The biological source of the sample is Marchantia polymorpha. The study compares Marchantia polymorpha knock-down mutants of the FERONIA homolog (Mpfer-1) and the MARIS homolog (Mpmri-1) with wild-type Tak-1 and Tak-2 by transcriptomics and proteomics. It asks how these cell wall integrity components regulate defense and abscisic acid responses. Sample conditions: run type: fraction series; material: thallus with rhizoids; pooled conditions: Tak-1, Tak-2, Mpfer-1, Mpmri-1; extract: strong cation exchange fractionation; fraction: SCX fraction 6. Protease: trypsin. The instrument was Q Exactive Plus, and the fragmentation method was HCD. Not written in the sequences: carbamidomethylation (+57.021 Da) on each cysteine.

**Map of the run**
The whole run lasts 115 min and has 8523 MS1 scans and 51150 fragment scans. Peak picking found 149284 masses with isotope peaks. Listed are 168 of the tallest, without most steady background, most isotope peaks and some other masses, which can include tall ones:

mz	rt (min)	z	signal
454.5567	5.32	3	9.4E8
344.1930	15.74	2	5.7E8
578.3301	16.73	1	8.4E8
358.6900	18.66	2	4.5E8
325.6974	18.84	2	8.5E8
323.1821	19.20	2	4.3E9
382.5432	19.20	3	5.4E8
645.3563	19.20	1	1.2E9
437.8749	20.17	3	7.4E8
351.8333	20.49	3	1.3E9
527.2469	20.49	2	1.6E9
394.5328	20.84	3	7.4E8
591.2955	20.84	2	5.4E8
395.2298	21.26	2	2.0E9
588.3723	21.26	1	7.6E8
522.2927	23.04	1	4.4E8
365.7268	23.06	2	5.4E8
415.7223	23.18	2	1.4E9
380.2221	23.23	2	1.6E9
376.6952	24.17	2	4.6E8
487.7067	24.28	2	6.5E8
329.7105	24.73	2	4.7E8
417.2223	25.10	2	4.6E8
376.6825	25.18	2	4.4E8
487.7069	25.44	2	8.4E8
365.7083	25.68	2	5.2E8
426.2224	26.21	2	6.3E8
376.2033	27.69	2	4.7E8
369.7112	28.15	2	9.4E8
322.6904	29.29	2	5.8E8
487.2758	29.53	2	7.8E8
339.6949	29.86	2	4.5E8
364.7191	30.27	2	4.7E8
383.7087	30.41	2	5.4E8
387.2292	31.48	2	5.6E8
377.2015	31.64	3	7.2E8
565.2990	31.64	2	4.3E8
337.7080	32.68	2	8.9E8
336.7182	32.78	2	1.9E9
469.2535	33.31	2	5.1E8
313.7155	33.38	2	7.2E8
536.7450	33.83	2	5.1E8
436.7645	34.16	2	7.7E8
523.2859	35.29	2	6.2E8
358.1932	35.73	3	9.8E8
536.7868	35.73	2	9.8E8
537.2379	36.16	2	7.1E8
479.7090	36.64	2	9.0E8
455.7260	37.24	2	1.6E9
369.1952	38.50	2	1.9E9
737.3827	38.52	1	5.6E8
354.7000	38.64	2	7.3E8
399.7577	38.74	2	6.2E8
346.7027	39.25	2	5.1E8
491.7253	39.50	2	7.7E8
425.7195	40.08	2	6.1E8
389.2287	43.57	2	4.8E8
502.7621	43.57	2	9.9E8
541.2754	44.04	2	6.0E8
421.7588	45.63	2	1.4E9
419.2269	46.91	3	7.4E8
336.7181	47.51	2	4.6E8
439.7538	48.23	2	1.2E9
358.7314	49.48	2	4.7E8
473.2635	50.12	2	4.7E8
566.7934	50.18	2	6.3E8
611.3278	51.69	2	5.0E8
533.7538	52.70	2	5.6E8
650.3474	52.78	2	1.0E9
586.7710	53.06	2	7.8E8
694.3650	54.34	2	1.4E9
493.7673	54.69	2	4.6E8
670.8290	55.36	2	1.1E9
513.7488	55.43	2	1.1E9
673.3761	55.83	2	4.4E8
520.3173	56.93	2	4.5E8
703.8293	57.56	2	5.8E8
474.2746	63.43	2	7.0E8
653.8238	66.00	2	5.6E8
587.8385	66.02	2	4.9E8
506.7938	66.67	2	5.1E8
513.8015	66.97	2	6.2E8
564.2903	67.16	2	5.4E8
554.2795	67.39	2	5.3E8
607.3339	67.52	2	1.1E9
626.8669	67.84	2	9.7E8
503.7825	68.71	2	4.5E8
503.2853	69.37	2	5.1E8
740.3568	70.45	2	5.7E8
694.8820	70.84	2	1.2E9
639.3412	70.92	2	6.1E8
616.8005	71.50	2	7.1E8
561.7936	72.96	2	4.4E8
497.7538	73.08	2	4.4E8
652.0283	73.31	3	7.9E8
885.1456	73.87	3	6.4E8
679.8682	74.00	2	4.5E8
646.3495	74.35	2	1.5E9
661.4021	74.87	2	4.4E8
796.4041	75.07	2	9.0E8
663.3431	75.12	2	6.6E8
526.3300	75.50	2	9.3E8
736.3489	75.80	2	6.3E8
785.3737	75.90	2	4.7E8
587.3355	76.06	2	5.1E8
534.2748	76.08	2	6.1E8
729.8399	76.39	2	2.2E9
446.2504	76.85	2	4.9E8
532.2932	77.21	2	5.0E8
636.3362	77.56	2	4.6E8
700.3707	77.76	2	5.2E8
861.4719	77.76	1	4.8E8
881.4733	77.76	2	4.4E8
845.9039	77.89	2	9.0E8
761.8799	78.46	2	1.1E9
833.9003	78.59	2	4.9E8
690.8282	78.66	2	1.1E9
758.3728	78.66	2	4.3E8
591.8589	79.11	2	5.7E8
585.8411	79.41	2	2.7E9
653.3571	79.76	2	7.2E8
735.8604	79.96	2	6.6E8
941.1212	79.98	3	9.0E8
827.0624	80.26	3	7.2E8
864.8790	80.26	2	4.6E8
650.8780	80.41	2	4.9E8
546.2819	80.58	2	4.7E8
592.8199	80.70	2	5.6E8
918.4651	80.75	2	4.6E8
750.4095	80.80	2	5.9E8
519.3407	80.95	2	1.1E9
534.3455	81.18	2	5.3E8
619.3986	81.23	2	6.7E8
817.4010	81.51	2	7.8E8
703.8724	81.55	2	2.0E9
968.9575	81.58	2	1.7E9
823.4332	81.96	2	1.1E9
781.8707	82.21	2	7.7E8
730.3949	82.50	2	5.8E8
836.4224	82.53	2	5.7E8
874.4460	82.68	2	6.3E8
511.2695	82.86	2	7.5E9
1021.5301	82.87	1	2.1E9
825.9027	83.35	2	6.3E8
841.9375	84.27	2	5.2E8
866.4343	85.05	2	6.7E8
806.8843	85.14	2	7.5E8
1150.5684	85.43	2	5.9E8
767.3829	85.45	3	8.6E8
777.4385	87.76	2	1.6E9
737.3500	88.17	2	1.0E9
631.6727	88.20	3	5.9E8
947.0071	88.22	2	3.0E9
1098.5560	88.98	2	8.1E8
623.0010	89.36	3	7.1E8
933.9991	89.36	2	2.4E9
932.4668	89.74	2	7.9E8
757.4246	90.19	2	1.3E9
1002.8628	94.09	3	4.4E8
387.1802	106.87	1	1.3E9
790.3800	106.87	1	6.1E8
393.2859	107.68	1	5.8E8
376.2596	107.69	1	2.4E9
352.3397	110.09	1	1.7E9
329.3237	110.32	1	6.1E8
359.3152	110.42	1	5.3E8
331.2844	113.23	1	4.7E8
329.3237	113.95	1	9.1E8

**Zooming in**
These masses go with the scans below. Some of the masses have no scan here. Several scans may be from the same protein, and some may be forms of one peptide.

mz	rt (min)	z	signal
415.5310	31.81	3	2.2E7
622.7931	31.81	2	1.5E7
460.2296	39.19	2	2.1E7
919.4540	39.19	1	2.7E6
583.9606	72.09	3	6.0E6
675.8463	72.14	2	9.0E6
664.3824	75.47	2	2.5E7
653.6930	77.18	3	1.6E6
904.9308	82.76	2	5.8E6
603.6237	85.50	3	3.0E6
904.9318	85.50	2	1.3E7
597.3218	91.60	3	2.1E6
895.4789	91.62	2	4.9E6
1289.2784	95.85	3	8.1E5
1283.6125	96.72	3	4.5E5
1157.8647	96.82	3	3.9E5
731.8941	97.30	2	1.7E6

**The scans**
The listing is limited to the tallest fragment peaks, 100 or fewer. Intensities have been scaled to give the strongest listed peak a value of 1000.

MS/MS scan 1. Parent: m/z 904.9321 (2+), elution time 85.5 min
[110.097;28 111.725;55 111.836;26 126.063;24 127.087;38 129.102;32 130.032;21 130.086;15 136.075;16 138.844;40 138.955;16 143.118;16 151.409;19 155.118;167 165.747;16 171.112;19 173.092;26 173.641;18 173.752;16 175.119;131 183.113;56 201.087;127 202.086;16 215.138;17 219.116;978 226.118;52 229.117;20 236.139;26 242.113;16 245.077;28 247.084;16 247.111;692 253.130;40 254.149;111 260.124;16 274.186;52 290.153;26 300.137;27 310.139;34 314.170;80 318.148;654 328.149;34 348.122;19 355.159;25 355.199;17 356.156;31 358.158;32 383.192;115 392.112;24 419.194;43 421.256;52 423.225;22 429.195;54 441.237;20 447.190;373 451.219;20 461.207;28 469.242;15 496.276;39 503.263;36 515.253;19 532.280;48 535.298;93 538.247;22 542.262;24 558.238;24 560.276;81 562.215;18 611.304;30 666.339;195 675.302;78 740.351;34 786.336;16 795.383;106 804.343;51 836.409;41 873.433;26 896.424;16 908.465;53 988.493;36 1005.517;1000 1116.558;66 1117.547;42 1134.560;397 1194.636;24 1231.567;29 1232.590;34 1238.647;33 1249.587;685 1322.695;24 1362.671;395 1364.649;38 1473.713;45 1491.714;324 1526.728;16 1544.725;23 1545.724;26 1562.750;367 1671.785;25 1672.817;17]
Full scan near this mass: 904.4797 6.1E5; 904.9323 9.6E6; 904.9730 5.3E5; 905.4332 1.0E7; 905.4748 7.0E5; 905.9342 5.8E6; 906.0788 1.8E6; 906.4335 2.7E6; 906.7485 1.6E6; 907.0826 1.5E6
Proposed peptides: {"M(+15.99)VAELDEPLEMNFVR": 0.99}
Identified fragments:
175.119	y1 +R
274.186	y2 +V
421.256	y3 +F
535.298	y4 +N
666.339	y5 +M
795.383	y6 +E
908.465	y7 +L
1005.517	y8 +P
503.263	y8^2
1134.560	y9 +E
1249.587	y10 +D
1362.671	y11 +L
1491.714	y12 +E
1562.750	y13 +A
247.111	b2 +M(+15.99)V
318.148	b3 +A
447.190	b4 +E
560.276	b5 +L
675.302	b6 +D
804.343	b7 +E
988.493	y8-NH3
1116.558	y9-H2O
1231.567	y10-H2O
1473.713	y12-H2O
1545.724	y13-NH3
183.113	b2-CH4SO
254.149	b3-CH4SO
300.137	b3-H2O
383.192	b4-CH4SO
496.276	b5-CH4SO
542.262	b5-H2O
611.304	b6-CH4SO
786.336	b7-H2O
219.116	a2
290.153	a3
419.194	a4
532.280	a5
896.424	precursor-NH3^2
143.118	int. VA-CO
171.112	int. VA
173.092	int. AE-CO
201.087	int. AE
229.117	int. LD
245.077	int. DE
314.170	int. AEL
358.158	int. ELD
429.195	int. AELD

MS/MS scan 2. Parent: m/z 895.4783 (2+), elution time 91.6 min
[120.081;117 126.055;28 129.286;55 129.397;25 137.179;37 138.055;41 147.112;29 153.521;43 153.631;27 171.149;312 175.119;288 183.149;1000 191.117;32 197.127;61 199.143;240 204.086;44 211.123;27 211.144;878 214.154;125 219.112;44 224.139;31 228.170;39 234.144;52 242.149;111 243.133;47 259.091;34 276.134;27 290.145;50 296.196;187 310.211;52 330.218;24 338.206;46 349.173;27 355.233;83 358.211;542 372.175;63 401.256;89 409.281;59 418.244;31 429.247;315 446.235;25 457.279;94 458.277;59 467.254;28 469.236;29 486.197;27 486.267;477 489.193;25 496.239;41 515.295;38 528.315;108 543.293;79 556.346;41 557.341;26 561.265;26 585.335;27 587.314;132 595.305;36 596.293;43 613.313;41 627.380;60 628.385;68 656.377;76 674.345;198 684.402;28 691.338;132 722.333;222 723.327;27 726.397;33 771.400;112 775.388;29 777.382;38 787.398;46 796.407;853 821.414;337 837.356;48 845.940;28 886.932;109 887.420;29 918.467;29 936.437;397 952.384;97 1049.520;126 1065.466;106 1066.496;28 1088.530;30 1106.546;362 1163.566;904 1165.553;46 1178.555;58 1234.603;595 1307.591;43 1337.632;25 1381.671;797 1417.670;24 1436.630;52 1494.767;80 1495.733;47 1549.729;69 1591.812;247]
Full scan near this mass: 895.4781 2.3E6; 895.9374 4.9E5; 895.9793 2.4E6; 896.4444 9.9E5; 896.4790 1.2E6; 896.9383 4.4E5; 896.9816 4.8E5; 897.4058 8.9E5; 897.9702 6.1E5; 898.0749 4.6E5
Proposed peptides: {"VVPIFAGGLDFSTPVDR": 0.99}
Identified fragments:
175.119	y1 +R
290.145	y2 +D
486.267	y4 +PV
587.314	y5 +T
674.345	y6 +S
821.414	y7 +F
936.437	y8 +D
1049.520	y9 +L
1106.546	y10 +G
1163.566	y11 +G
1234.603	y12 +A
1381.671	y13 +F
691.338	y13^2
1494.767	y14 +I
1591.812	y15 +P
796.407	y15^2
845.940	y16^2 +V
199.143	b2 +VV
296.196	b3 +P
409.281	b4 +I
556.346	b5 +F
627.380	b6 +A
684.402	b7 +G
469.236	y4-NH3
1088.530	y10-H2O
787.398	y15-H2O^2
171.149	a2
183.149	int. PI-CO
191.117	int. FA-CO
197.127	int. VP
211.144	int. PI
219.112	int. FA
276.134	int. FAG
310.211	int. VPI
358.211	int. PIF
429.247	int. PIFA
457.279	int. VPIF
543.293	int. PIFAGG
120.081	immonium F
Probably co-isolated: QLLEELLDDPEFDSK, 2+, precursor 895.94. Ions: y1 147.112, y2 234.144, b2 242.149, y3 349.173, b3 355.233, y4 496.239, b5 613.313, y6 722.333, b6 726.397, y7 837.356, y8 952.384, y9 1065.466, y10 1178.555, y11 1307.591, y12 1436.630, y13 1549.729

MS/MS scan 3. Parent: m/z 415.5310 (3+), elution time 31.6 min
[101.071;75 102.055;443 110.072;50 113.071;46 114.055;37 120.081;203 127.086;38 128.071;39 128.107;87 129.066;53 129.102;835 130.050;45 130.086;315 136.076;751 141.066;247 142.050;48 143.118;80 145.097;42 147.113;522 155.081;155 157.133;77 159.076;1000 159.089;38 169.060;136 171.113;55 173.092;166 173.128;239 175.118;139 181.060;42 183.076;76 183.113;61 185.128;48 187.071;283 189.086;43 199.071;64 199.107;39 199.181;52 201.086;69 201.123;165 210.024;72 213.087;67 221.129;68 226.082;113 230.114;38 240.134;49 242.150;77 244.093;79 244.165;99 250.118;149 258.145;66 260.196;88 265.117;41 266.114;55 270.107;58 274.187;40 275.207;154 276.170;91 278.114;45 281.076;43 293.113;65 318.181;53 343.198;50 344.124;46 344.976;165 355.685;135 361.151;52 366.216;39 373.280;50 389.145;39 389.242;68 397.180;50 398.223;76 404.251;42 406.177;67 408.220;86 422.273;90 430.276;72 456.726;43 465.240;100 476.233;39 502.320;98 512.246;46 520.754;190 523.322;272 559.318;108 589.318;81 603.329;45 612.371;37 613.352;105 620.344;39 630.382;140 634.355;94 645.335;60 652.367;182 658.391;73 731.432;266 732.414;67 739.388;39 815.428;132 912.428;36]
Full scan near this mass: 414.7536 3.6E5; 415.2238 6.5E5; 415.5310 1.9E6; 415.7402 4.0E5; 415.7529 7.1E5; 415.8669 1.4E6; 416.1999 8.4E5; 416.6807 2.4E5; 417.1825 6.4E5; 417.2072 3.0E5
Proposed peptides: {"DAENYETFKK": 0.99}
Identified fragments:
147.113	y1 +K
275.207	y2 +K
422.273	y3 +F
523.322	y4 +T
652.367	y5 +E
815.428	y6 +Y
408.220	y6^2
465.240	y7^2 +N
187.071	b2 +DA
129.102	y1-H2O
130.086	y1-NH3
634.355	y5-H2O
456.726	y7-NH3^2
520.754	y8-H2O^2
169.060	b2-H2O
159.076	a2
102.055	immonium E
120.081	immonium F
136.076	immonium Y

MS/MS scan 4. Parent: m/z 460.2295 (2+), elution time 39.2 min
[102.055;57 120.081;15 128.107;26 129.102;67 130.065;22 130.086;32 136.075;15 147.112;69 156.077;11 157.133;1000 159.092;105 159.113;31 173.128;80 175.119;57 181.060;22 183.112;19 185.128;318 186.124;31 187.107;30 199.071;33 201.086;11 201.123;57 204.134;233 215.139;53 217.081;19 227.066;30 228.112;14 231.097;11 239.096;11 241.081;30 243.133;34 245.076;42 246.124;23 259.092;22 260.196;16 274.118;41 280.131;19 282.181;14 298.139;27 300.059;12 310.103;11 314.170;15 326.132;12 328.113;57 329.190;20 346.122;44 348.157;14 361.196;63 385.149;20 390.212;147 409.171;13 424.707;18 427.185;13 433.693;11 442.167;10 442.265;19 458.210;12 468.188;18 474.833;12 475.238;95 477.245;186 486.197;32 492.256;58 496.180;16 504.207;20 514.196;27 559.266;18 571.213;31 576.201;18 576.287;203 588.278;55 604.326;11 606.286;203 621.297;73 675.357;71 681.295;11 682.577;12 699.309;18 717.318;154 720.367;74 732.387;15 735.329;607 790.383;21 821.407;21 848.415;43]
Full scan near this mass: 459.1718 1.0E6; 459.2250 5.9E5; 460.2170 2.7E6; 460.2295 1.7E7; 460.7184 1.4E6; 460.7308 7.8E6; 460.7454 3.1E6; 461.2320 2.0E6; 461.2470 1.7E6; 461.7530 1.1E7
Proposed peptides: {"ALEESWGK": 0.99}
Identified fragments:
147.112	y1 +K
204.134	y2 +G
390.212	y3 +W
477.245	y4 +S
606.286	y5 +E
735.329	y6 +E
848.415	y7 +L
424.707	y7^2
185.128	b2 +AL
314.170	b3 +E
129.102	y1-H2O
130.086	y1-NH3
186.124	y2-H2O
187.107	y2-NH3
588.278	y5-H2O
717.318	y6-H2O
157.133	a2
199.071	int. ES-H2O
215.139	int. LE-CO
217.081	int. ES
231.097	int. EE-CO
241.081	int. EE-H2O
243.133	int. LE
246.124	int. SW-CO
259.092	int. EE
274.118	int. SW
328.113	int. EES-H2O
346.122	int. EES
102.055	immonium E
159.092	immonium W

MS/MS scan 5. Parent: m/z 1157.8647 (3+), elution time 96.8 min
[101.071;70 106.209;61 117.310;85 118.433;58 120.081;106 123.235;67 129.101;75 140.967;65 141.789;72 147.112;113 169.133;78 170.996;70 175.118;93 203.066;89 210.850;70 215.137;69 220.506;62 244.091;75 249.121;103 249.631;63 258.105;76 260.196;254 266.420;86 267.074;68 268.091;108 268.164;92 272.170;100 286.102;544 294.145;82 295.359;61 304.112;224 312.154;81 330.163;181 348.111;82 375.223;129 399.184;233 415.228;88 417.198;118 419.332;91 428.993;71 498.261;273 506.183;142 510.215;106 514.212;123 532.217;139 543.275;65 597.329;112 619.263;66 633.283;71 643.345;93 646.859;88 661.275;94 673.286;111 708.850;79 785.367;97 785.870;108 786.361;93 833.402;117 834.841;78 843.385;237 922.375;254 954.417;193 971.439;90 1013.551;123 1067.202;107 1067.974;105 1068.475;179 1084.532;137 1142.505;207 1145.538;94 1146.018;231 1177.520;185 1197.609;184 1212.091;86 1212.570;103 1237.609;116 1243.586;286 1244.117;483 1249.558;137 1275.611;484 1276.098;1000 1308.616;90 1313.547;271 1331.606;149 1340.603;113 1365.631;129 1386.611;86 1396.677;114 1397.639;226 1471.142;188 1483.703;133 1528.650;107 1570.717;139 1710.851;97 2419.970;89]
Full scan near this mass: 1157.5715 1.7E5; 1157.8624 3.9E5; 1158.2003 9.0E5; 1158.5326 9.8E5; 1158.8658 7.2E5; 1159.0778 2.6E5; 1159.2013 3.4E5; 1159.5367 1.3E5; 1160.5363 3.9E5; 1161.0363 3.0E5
Proposed peptides: {"DSTLDFNEPVAFLDTGIWHPM(+15.99)APTM(+15.99)YDDIK": 0.90}
Identified fragments:
147.112	y1 +K
260.196	y2 +I
375.223	y3 +D
1068.475	y18^2
1275.611	y22^2
203.066	b2 +DS
304.112	b3 +T
417.198	b4 +L
532.217	b5 +D
922.375	b8 +FNE
129.101	y1-H2O
1331.606	y23-NH3^2
286.102	b3-H2O
399.184	b4-H2O
514.212	b5-H2O
661.275	b6-H2O
268.164	int. PVA
312.154	int. TLD-H2O
330.163	int. TLD
506.183	int. DFNE
643.345	int. PVAFLD
120.081	immonium F

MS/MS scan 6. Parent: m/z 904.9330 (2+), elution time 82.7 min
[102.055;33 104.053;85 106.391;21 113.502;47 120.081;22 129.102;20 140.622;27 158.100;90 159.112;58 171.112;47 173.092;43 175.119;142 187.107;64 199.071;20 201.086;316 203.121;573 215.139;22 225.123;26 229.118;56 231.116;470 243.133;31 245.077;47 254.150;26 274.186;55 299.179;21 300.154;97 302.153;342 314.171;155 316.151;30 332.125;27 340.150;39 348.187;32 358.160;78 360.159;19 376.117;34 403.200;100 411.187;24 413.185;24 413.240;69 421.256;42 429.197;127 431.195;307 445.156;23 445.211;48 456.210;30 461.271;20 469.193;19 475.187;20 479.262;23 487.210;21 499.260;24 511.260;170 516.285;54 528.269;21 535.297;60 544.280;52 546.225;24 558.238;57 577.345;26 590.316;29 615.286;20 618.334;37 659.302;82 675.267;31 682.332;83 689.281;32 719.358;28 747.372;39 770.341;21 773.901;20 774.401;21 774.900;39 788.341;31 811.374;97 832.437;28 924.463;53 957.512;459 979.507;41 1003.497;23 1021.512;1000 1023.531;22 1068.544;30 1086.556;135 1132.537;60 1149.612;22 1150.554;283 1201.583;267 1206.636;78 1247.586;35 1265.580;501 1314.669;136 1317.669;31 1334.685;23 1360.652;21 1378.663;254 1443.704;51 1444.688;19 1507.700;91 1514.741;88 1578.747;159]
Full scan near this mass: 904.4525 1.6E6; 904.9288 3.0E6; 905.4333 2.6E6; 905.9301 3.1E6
Same precursor as scan 1, but 3 min earlier. A modification may sit on another residue here, which would move the fragments between the two sites. Recurring here: that scan's y1, y2, y3 and y4.
Proposed peptides: {"MVAELDEPLEM(+15.99)NFVR": 0.99}
Identified fragments:
175.119	y1 +R
274.186	y2 +V
421.256	y3 +F
535.297	y4 +N
682.332	y5 +M(+15.99)
811.374	y6 +E
924.463	y7 +L
1021.512	y8 +P
511.260	y8^2
1150.554	y9 +E
1265.580	y10 +D
1378.663	y11 +L
1507.700	y12 +E
1578.747	y13 +A
231.116	b2 +MV
302.153	b3 +A
431.195	b4 +E
544.280	b5 +L
659.302	b6 +D
788.341	b7 +E
618.334	y5-CH4SO
747.372	y6-CH4SO
957.512	y8-CH4SO
1003.497	y8-H2O
479.262	y8-CH4SO^2
1086.556	y9-CH4SO
1132.537	y9-H2O
1201.583	y10-CH4SO
1314.669	y11-CH4SO
1360.652	y11-H2O
1443.704	y12-CH4SO
1514.741	y13-CH4SO
413.185	b4-H2O
770.341	b7-H2O
203.121	a2
403.200	a4
516.285	a5
171.112	int. VA
173.092	int. AE-CO
201.086	int. AE
215.139	int. EL-CO
225.123	int. EL-H2O
229.118	int. LD
243.133	int. EL
245.077	int. DE
300.154	int. VAE
314.171	int. AEL
340.150	int. ELD-H2O
358.160	int. ELD
413.240	int. VAEL
429.197	int. AELD
102.055	immonium E
104.053	immonium M
120.081	immonium F

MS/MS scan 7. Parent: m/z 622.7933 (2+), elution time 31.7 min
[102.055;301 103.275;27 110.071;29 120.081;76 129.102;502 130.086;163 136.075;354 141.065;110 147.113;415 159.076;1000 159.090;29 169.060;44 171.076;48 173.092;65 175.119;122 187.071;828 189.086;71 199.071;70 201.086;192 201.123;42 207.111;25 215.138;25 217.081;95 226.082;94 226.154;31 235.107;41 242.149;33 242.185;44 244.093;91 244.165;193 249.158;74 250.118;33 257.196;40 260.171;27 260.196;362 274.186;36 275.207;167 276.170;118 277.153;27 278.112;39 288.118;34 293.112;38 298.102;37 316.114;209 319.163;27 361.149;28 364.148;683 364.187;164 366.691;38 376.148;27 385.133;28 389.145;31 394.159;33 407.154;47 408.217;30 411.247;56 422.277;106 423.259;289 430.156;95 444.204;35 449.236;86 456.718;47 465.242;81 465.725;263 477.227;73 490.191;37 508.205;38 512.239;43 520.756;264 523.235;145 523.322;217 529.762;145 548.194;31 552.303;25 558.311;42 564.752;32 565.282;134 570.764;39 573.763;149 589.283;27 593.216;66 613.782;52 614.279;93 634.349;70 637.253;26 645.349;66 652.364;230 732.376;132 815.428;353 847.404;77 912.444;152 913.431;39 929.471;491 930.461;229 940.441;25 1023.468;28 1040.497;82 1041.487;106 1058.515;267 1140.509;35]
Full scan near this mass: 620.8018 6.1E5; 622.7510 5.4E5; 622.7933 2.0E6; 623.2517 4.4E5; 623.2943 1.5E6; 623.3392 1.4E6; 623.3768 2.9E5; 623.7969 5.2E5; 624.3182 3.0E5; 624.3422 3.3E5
The same neutral mass as scan 3, at another charge and at about the same time. Recurring here: that scan's y1, y2, y3, y4, y5, y6, y6^2 and y7^2.
Proposed peptides: {"DAENYETFKK": 0.99}
Identified fragments:
147.113	y1 +K
275.207	y2 +K
422.277	y3 +F
523.322	y4 +T
652.364	y5 +E
815.428	y6 +Y
408.217	y6^2
929.471	y7 +N
465.242	y7^2
1058.515	y8 +E
529.762	y8^2
565.282	y9^2 +A
187.071	b2 +DA
316.114	b3 +E
430.156	b4 +N
593.216	b5 +Y
129.102	y1-H2O
130.086	y1-NH3
257.196	y2-H2O
634.349	y5-H2O
912.444	y7-NH3
1040.497	y8-H2O
1041.487	y8-NH3
520.756	y8-H2O^2
169.060	b2-H2O
298.102	b3-H2O
159.076	a2
288.118	a3
613.782	precursor-H2O^2
614.279	precursor-NH3^2
173.092	int. AE-CO
201.086	int. AE
226.082	int. EN-H2O
244.093	int. EN
250.118	int. NY-CO
276.170	int. FK
278.112	int. NY
293.112	int. YE
376.148	int. YET-H2O
389.145	int. ENY-H2O
394.159	int. YET
407.154	int. ENY
508.205	int. NYET
102.055	immonium E
120.081	immonium F
136.075	immonium Y

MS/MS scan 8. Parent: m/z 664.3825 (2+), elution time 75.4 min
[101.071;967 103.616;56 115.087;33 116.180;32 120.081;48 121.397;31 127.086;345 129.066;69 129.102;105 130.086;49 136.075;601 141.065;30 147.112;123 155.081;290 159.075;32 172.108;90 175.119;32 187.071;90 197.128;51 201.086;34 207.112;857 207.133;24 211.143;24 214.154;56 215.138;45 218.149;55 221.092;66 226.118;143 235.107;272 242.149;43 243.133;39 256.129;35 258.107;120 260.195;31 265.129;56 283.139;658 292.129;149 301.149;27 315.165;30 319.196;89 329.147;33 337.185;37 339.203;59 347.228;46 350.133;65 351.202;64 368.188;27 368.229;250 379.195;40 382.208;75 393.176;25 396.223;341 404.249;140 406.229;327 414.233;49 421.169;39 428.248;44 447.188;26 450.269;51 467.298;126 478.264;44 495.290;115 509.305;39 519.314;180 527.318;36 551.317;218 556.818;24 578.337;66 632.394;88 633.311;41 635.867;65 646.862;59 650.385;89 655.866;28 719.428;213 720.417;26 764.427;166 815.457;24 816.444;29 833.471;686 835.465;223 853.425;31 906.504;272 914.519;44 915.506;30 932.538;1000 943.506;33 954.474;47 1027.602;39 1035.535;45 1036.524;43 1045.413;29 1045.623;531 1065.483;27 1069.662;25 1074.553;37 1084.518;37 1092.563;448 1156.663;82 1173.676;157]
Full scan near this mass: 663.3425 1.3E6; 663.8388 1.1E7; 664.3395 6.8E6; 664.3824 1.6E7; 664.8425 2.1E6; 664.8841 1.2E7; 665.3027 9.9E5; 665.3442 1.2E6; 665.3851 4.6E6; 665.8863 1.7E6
Proposed peptides: {"GPQIVNSIISTAK": 0.99}
Identified fragments:
147.112	y1 +K
218.149	y2 +A
319.196	y3 +T
406.229	y4 +S
519.314	y5 +I
632.394	y6 +I
719.428	y7 +S
833.471	y8 +N
932.538	y9 +V
1045.623	y10 +I
1173.676	y11 +Q
635.867	y12^2 +P
155.081	b2 +GP
283.139	b3 +Q
396.223	b4 +I
495.290	b5 +V
129.102	y1-H2O
130.086	y1-NH3
815.457	y8-H2O
816.444	y8-NH3
914.519	y9-H2O
915.506	y9-NH3
1027.602	y10-H2O
1156.663	y11-NH3
578.337	y11-H2O^2
265.129	b3-H2O
379.195	b4-NH3
478.264	b5-NH3
127.086	a2
368.229	a4
467.298	a5
655.866	precursor-NH3^2
214.154	int. QI-CO
226.118	int. PQ
242.149	int. QI
301.149	int. VNS
315.165	int. NSI
339.203	int. PQI
414.233	int. IVNS
428.248	int. NSII
101.071	immonium Q

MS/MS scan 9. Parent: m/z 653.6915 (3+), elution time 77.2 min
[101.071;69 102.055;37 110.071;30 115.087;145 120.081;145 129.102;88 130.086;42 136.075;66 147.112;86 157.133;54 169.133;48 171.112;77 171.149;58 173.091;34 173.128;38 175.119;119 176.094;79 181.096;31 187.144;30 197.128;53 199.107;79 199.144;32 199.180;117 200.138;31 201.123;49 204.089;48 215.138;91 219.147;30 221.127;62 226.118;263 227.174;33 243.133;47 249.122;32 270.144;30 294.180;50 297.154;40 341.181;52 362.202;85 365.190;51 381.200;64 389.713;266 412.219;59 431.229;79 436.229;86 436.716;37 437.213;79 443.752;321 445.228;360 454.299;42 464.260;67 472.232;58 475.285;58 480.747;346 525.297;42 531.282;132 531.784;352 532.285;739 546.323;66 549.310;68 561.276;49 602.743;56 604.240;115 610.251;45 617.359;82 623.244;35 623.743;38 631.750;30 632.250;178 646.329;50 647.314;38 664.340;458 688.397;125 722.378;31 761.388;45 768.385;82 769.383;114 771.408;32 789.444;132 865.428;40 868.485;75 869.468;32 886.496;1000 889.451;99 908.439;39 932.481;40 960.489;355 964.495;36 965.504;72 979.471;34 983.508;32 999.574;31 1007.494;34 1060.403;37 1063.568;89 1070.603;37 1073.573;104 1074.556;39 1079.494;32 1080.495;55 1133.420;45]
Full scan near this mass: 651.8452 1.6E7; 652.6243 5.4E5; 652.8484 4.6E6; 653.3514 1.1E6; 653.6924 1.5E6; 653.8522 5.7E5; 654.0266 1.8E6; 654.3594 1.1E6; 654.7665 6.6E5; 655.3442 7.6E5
Proposed peptides: {"NIHALDPQAIPTAAALGSAK": 0.99}
Identified fragments:
147.112	y1 +K
362.202	y4 +GSA
475.285	y5 +L
546.323	y6 +A
617.359	y7 +A
688.397	y8 +A
789.444	y9 +T
886.496	y10 +P
443.752	y10^2
999.574	y11 +I
365.190	b3 +NIH
436.229	b4 +A
549.310	b5 +L
664.340	b6 +D
761.388	b7 +P
381.200	b7^2
889.451	b8 +Q
445.228	b8^2
960.489	b9 +A
480.747	b9^2
1073.573	b10 +I
129.102	y1-H2O
130.086	y1-NH3
201.123	y2-NH3
173.091	y4-NH3^2
868.485	y10-H2O
869.468	y10-NH3
532.285	b5-NH3
646.329	b6-H2O
647.314	b6-NH3
436.716	b8-NH3^2
472.232	b9-NH3^2
200.138	a2
171.112	int. LG
181.096	int. PT-H2O
199.107	int. PT
226.118	int. PQ
270.144	int. PTA
297.154	int. PQA
341.181	int. PTAA
412.219	int. PTAAA
437.213	int. HALD
101.071	immonium Q
110.071	immonium H

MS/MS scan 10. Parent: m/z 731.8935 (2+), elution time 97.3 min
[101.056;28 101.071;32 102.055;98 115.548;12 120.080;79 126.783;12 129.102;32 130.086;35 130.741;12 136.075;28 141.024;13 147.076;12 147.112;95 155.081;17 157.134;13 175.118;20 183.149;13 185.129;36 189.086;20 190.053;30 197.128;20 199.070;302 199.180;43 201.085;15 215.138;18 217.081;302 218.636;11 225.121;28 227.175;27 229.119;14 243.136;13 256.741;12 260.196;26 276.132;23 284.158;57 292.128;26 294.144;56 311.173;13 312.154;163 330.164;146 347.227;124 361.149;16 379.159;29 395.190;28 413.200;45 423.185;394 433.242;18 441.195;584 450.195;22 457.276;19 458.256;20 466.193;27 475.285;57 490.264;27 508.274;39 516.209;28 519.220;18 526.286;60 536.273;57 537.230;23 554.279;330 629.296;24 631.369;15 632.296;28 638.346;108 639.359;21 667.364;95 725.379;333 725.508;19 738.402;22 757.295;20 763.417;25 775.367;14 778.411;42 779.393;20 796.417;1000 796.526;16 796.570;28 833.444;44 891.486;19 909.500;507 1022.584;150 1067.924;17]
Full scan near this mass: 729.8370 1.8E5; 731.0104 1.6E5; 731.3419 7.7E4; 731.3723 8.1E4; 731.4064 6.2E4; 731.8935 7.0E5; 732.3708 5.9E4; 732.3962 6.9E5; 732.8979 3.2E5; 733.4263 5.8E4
Proposed peptides: {"(-17.03)-QLSELIASYQSLK": 0.99}
Identified fragments:
147.112	y1 +K
260.196	y2 +L
347.227	y3 +S
475.285	y4 +Q
638.346	y5 +Y
725.379	y6 +S
796.417	y7 +A
909.500	y8 +I
1022.584	y9 +L
225.121	b2 +(-17.03)-QL
312.154	b3 +S
441.195	b4 +E
554.279	b5 +L
667.364	b6 +I
738.402	b7 +A
129.102	y1-H2O
130.086	y1-NH3
457.276	y4-H2O
458.256	y4-NH3
778.411	y7-H2O
779.393	y7-NH3
891.486	y8-H2O
294.144	b3-H2O
423.185	b4-H2O
536.273	b5-H2O
197.128	a2
284.158	a3
413.200	a4
526.286	a5
157.134	int. IA-CO
185.129	int. IA
189.086	int. SE-CO
199.070	int. SE-H2O
199.180	int. LI-CO
217.081	int. SE
227.175	int. LI
292.128	int. YQ
330.164	int. LSE
361.149	int. SYQ-H2O
379.159	int. SYQ
450.195	int. ASYQ
466.193	int. SYQS
101.071	immonium Q
102.055	immonium E
136.075	immonium Y

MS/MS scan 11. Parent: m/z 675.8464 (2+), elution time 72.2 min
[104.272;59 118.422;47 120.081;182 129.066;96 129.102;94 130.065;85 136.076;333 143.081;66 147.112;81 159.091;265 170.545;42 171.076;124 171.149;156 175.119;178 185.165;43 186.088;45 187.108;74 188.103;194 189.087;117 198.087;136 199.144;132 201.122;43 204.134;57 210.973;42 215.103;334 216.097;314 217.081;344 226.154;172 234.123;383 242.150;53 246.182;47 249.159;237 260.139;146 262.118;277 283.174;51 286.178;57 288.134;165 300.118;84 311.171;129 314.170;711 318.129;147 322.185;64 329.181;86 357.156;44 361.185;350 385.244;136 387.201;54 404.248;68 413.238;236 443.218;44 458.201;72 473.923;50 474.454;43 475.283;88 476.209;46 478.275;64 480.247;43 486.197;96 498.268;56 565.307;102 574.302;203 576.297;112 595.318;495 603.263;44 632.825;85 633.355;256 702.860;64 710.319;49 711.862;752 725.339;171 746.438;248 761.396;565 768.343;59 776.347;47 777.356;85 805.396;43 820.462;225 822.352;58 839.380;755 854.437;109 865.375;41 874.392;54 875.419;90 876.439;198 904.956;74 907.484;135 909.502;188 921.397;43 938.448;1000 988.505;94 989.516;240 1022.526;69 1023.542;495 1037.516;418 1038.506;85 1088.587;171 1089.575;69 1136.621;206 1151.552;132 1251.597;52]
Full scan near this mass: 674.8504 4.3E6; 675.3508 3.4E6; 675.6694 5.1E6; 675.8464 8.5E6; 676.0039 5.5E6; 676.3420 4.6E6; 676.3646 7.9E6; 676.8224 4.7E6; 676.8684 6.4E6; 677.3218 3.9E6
Proposed peptides: {"VDVVVNCSGVFR": 0.99}
Identified fragments:
175.119	y1 +R
322.185	y2 +F
478.275	y4 +GV
565.307	y5 +S
725.339	y6 +C
839.380	y7 +N
938.448	y8 +V
1037.516	y9 +V
215.103	b2 +VD
314.170	b3 +V
413.238	b4 +V
822.352	y7-NH3
187.108	a2
286.178	a3
385.244	a4
120.081	immonium F
Probably co-isolated: TDTWVASIEDSPKPPPER, 3+, precursor 675.67. Ions: b2 217.081, b3 318.129, y4 498.268, y5 595.318, y7 820.462, y9 1022.526

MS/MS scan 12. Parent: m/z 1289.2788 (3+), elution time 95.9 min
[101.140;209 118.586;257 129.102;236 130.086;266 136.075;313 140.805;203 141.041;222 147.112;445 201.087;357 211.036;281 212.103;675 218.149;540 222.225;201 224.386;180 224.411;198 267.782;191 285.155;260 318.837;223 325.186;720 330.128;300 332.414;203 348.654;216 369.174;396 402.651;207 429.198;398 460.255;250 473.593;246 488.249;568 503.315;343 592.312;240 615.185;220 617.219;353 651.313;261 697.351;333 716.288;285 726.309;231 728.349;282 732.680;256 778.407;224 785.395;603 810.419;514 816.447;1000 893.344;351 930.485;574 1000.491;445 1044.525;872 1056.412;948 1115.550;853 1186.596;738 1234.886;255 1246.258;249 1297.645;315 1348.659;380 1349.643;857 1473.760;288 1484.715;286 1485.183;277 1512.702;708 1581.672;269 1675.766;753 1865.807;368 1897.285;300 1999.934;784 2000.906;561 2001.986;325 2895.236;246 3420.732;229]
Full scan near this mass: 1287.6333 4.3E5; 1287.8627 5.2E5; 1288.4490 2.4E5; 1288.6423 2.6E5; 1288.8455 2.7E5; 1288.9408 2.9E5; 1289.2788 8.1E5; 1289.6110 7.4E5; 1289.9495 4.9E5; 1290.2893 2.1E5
Proposed peptides: {"QVGM(+15.99)SDVCYPDSLIGNIPNIYYYAANNPSEATIAK isolated at M+1": 0.90}
Identified fragments:
147.112	y1 +K
218.149	y2 +A
503.315	y5 +ATI
816.447	y8 +PSE
930.485	y9 +N
1044.525	y10 +N
1115.550	y11 +A
1186.596	y12 +A
1349.643	y13 +Y
1512.702	y14 +Y
1675.766	y15 +Y
1999.934	y18 +PNI
1000.491	y18^2
285.155	b3 +QVG
893.344	b8
1056.412	b9 +Y
1581.672	b14
1865.807	b17 +GNI
129.102	y1-H2O
130.086	y1-NH3
617.219	b6-NH3
716.288	b7-NH3
201.087	int. EA
212.103	int. PN
325.186	int. NIP
488.249	int. PNIY
651.313	int. PNIYY
136.075	immonium Y

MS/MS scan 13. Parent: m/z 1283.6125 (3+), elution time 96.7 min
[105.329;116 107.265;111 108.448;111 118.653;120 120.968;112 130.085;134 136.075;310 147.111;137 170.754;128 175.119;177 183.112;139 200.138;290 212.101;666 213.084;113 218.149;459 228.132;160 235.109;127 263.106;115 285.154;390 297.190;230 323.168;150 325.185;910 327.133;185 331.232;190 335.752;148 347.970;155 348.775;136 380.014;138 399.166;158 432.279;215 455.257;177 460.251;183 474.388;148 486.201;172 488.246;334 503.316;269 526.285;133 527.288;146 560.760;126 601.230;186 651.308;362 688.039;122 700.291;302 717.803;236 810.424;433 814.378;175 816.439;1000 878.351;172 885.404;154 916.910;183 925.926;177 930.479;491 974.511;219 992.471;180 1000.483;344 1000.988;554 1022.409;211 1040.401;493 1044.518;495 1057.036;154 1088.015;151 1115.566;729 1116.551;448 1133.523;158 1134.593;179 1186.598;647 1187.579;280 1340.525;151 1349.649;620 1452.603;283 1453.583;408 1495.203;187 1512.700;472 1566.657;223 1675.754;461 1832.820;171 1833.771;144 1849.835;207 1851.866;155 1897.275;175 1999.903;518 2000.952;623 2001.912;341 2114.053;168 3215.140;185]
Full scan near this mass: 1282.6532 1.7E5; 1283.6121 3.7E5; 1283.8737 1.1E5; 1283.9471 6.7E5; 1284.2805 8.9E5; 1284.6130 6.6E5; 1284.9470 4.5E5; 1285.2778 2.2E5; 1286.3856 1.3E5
Proposed peptides: {"QVGMSDVCYPDSLIGNIPNIYYYAANNPSEATIAK": 0.99}
Identified fragments:
147.111	y1 +K
218.149	y2 +A
331.232	y3 +I
432.279	y4 +T
503.316	y5 +A
816.439	y8 +PSE
930.479	y9 +N
1044.518	y10 +N
1115.566	y11 +A
1186.598	y12 +A
1349.649	y13 +Y
1000.483	y18^2
1057.036	y19^2 +I
228.132	b2 +QV
285.154	b3 +G
1040.401	b9
1452.603	b13
1849.835	b17
130.085	y1-NH3
1851.866	y34-H2O^2
399.166	b4-NH3
486.201	b5-NH3
601.230	b6-NH3
700.291	b7-NH3
1022.409	b9-H2O
1832.820	b17-NH3
200.138	a2
212.101	int. PN
213.084	int. PD
325.185	int. NIP
327.133	int. YY
488.246	int. PNIY
526.285	int. PDSLI
651.308	int. PNIYY
136.075	immonium Y
1000.988	y18^2 iso1

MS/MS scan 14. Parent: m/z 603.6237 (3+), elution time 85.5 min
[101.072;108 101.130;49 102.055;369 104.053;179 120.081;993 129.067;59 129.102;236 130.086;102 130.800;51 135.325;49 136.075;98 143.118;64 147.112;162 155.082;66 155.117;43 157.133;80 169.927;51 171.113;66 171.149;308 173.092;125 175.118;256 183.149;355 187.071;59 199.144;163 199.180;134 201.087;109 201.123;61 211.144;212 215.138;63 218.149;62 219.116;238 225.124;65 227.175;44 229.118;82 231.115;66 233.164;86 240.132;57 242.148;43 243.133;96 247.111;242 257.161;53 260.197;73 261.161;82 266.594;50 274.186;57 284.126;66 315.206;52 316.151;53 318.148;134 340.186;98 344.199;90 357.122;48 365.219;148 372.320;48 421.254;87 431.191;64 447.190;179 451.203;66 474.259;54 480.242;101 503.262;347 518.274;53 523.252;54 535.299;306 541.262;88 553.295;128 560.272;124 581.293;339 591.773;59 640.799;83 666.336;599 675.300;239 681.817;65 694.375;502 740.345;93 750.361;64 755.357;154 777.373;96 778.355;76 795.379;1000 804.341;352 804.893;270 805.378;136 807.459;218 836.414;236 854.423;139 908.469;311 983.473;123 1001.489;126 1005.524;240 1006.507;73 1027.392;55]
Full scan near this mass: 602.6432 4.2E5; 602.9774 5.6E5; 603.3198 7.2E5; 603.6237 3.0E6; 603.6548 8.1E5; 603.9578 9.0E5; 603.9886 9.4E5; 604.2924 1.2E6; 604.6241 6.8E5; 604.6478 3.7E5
Same neutral mass as scan 1, at another charge and at about the same time. The peaks in common include scan 1's y2, y3, y4, y5, y6, y7, y8 and y8^2.
Proposed peptides: {"M(+15.99)VAELDEPLEMNFVR": 0.99}
Identified fragments:
175.118	y1 +R
274.186	y2 +V
421.254	y3 +F
535.299	y4 +N
666.336	y5 +M
795.379	y6 +E
908.469	y7 +L
1005.524	y8 +P
503.262	y8^2
247.111	b2 +M(+15.99)V
318.148	b3 +A
447.190	b4 +E
560.272	b5 +L
675.300	b6 +D
804.341	b7 +E
257.161	y2-NH3
518.274	y4-NH3
777.373	y6-H2O
778.355	y6-NH3
740.345	b7-CH4SO
219.116	a2
143.118	int. VA-CO
171.113	int. VA
173.092	int. AE-CO
183.149	int. PL-CO
201.087	int. AE
201.123	int. LD-CO
211.144	int. PL
215.138	int. EL-CO
225.124	int. EL-H2O
229.118	int. LD
243.133	int. EL
340.186	int. EPL
102.055	immonium E
104.053	immonium M
120.081	immonium F

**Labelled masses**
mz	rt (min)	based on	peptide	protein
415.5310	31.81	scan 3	DAENYETFKK	magnesium chelatase (A0A176VWT1)
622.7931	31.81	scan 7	DAENYETFKK	magnesium chelatase (A0A176VWT1)
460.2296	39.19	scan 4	ALEESWGK	magnesium chelatase (A0A176VWT1)
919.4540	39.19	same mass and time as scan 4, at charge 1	ALEESWGK	magnesium chelatase (A0A176VWT1)
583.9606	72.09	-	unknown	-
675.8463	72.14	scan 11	VDVVVNCSGVFR	magnesium chelatase (A0A176VWT1)
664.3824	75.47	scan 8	GPQIVNSIISTAK	magnesium chelatase (A0A176VWT1)
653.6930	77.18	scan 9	NIHALDPQAIPTAAALGSAK	magnesium chelatase (A0A176VWT1)
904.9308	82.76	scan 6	MVAELDEPLEM(+15.99)NFVR	magnesium chelatase (A0A176VWT1)
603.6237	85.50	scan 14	M(+15.99)VAELDEPLEMNFVR	magnesium chelatase (A0A176VWT1)
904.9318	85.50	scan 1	M(+15.99)VAELDEPLEMNFVR	magnesium chelatase (A0A176VWT1)
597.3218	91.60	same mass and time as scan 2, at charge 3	VVPIFAGGLDFSTPVDR	magnesium chelatase (A0A176VWT1)
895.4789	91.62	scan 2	VVPIFAGGLDFSTPVDR	magnesium chelatase (A0A176VWT1)
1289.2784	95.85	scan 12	QVGM(+15.99)SDVCYPDSLIGNIPNIYYYAANNPSEATIAK isolated at M+1	magnesium chelatase (A0A176VWT1)
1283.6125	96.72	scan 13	QVGMSDVCYPDSLIGNIPNIYYYAANNPSEATIAK	magnesium chelatase (A0A176VWT1)
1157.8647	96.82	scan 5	DSTLDFNEPVAFLDTGIWHPM(+15.99)APTM(+15.99)YDDIK	magnesium chelatase (A0A176VWT1)
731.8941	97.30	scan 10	(-17.03)-QLSELIASYQSLK	magnesium chelatase (A0A176VWT1)

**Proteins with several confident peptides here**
- Scans 1, 2, 3, 4, 5, 6, 7, 8, 9, 10, 11, 12, 13 and 14: 10 peptides of magnesium chelatase (AXG93_2210s1010, A0A176VWT1). These scans cover residues 318-327, 469-498, 553-569, 786-793, 876-910, 936-948, 953-965, 1185-1204, 1278-1289 and 1305-1319 of its 1579 residues.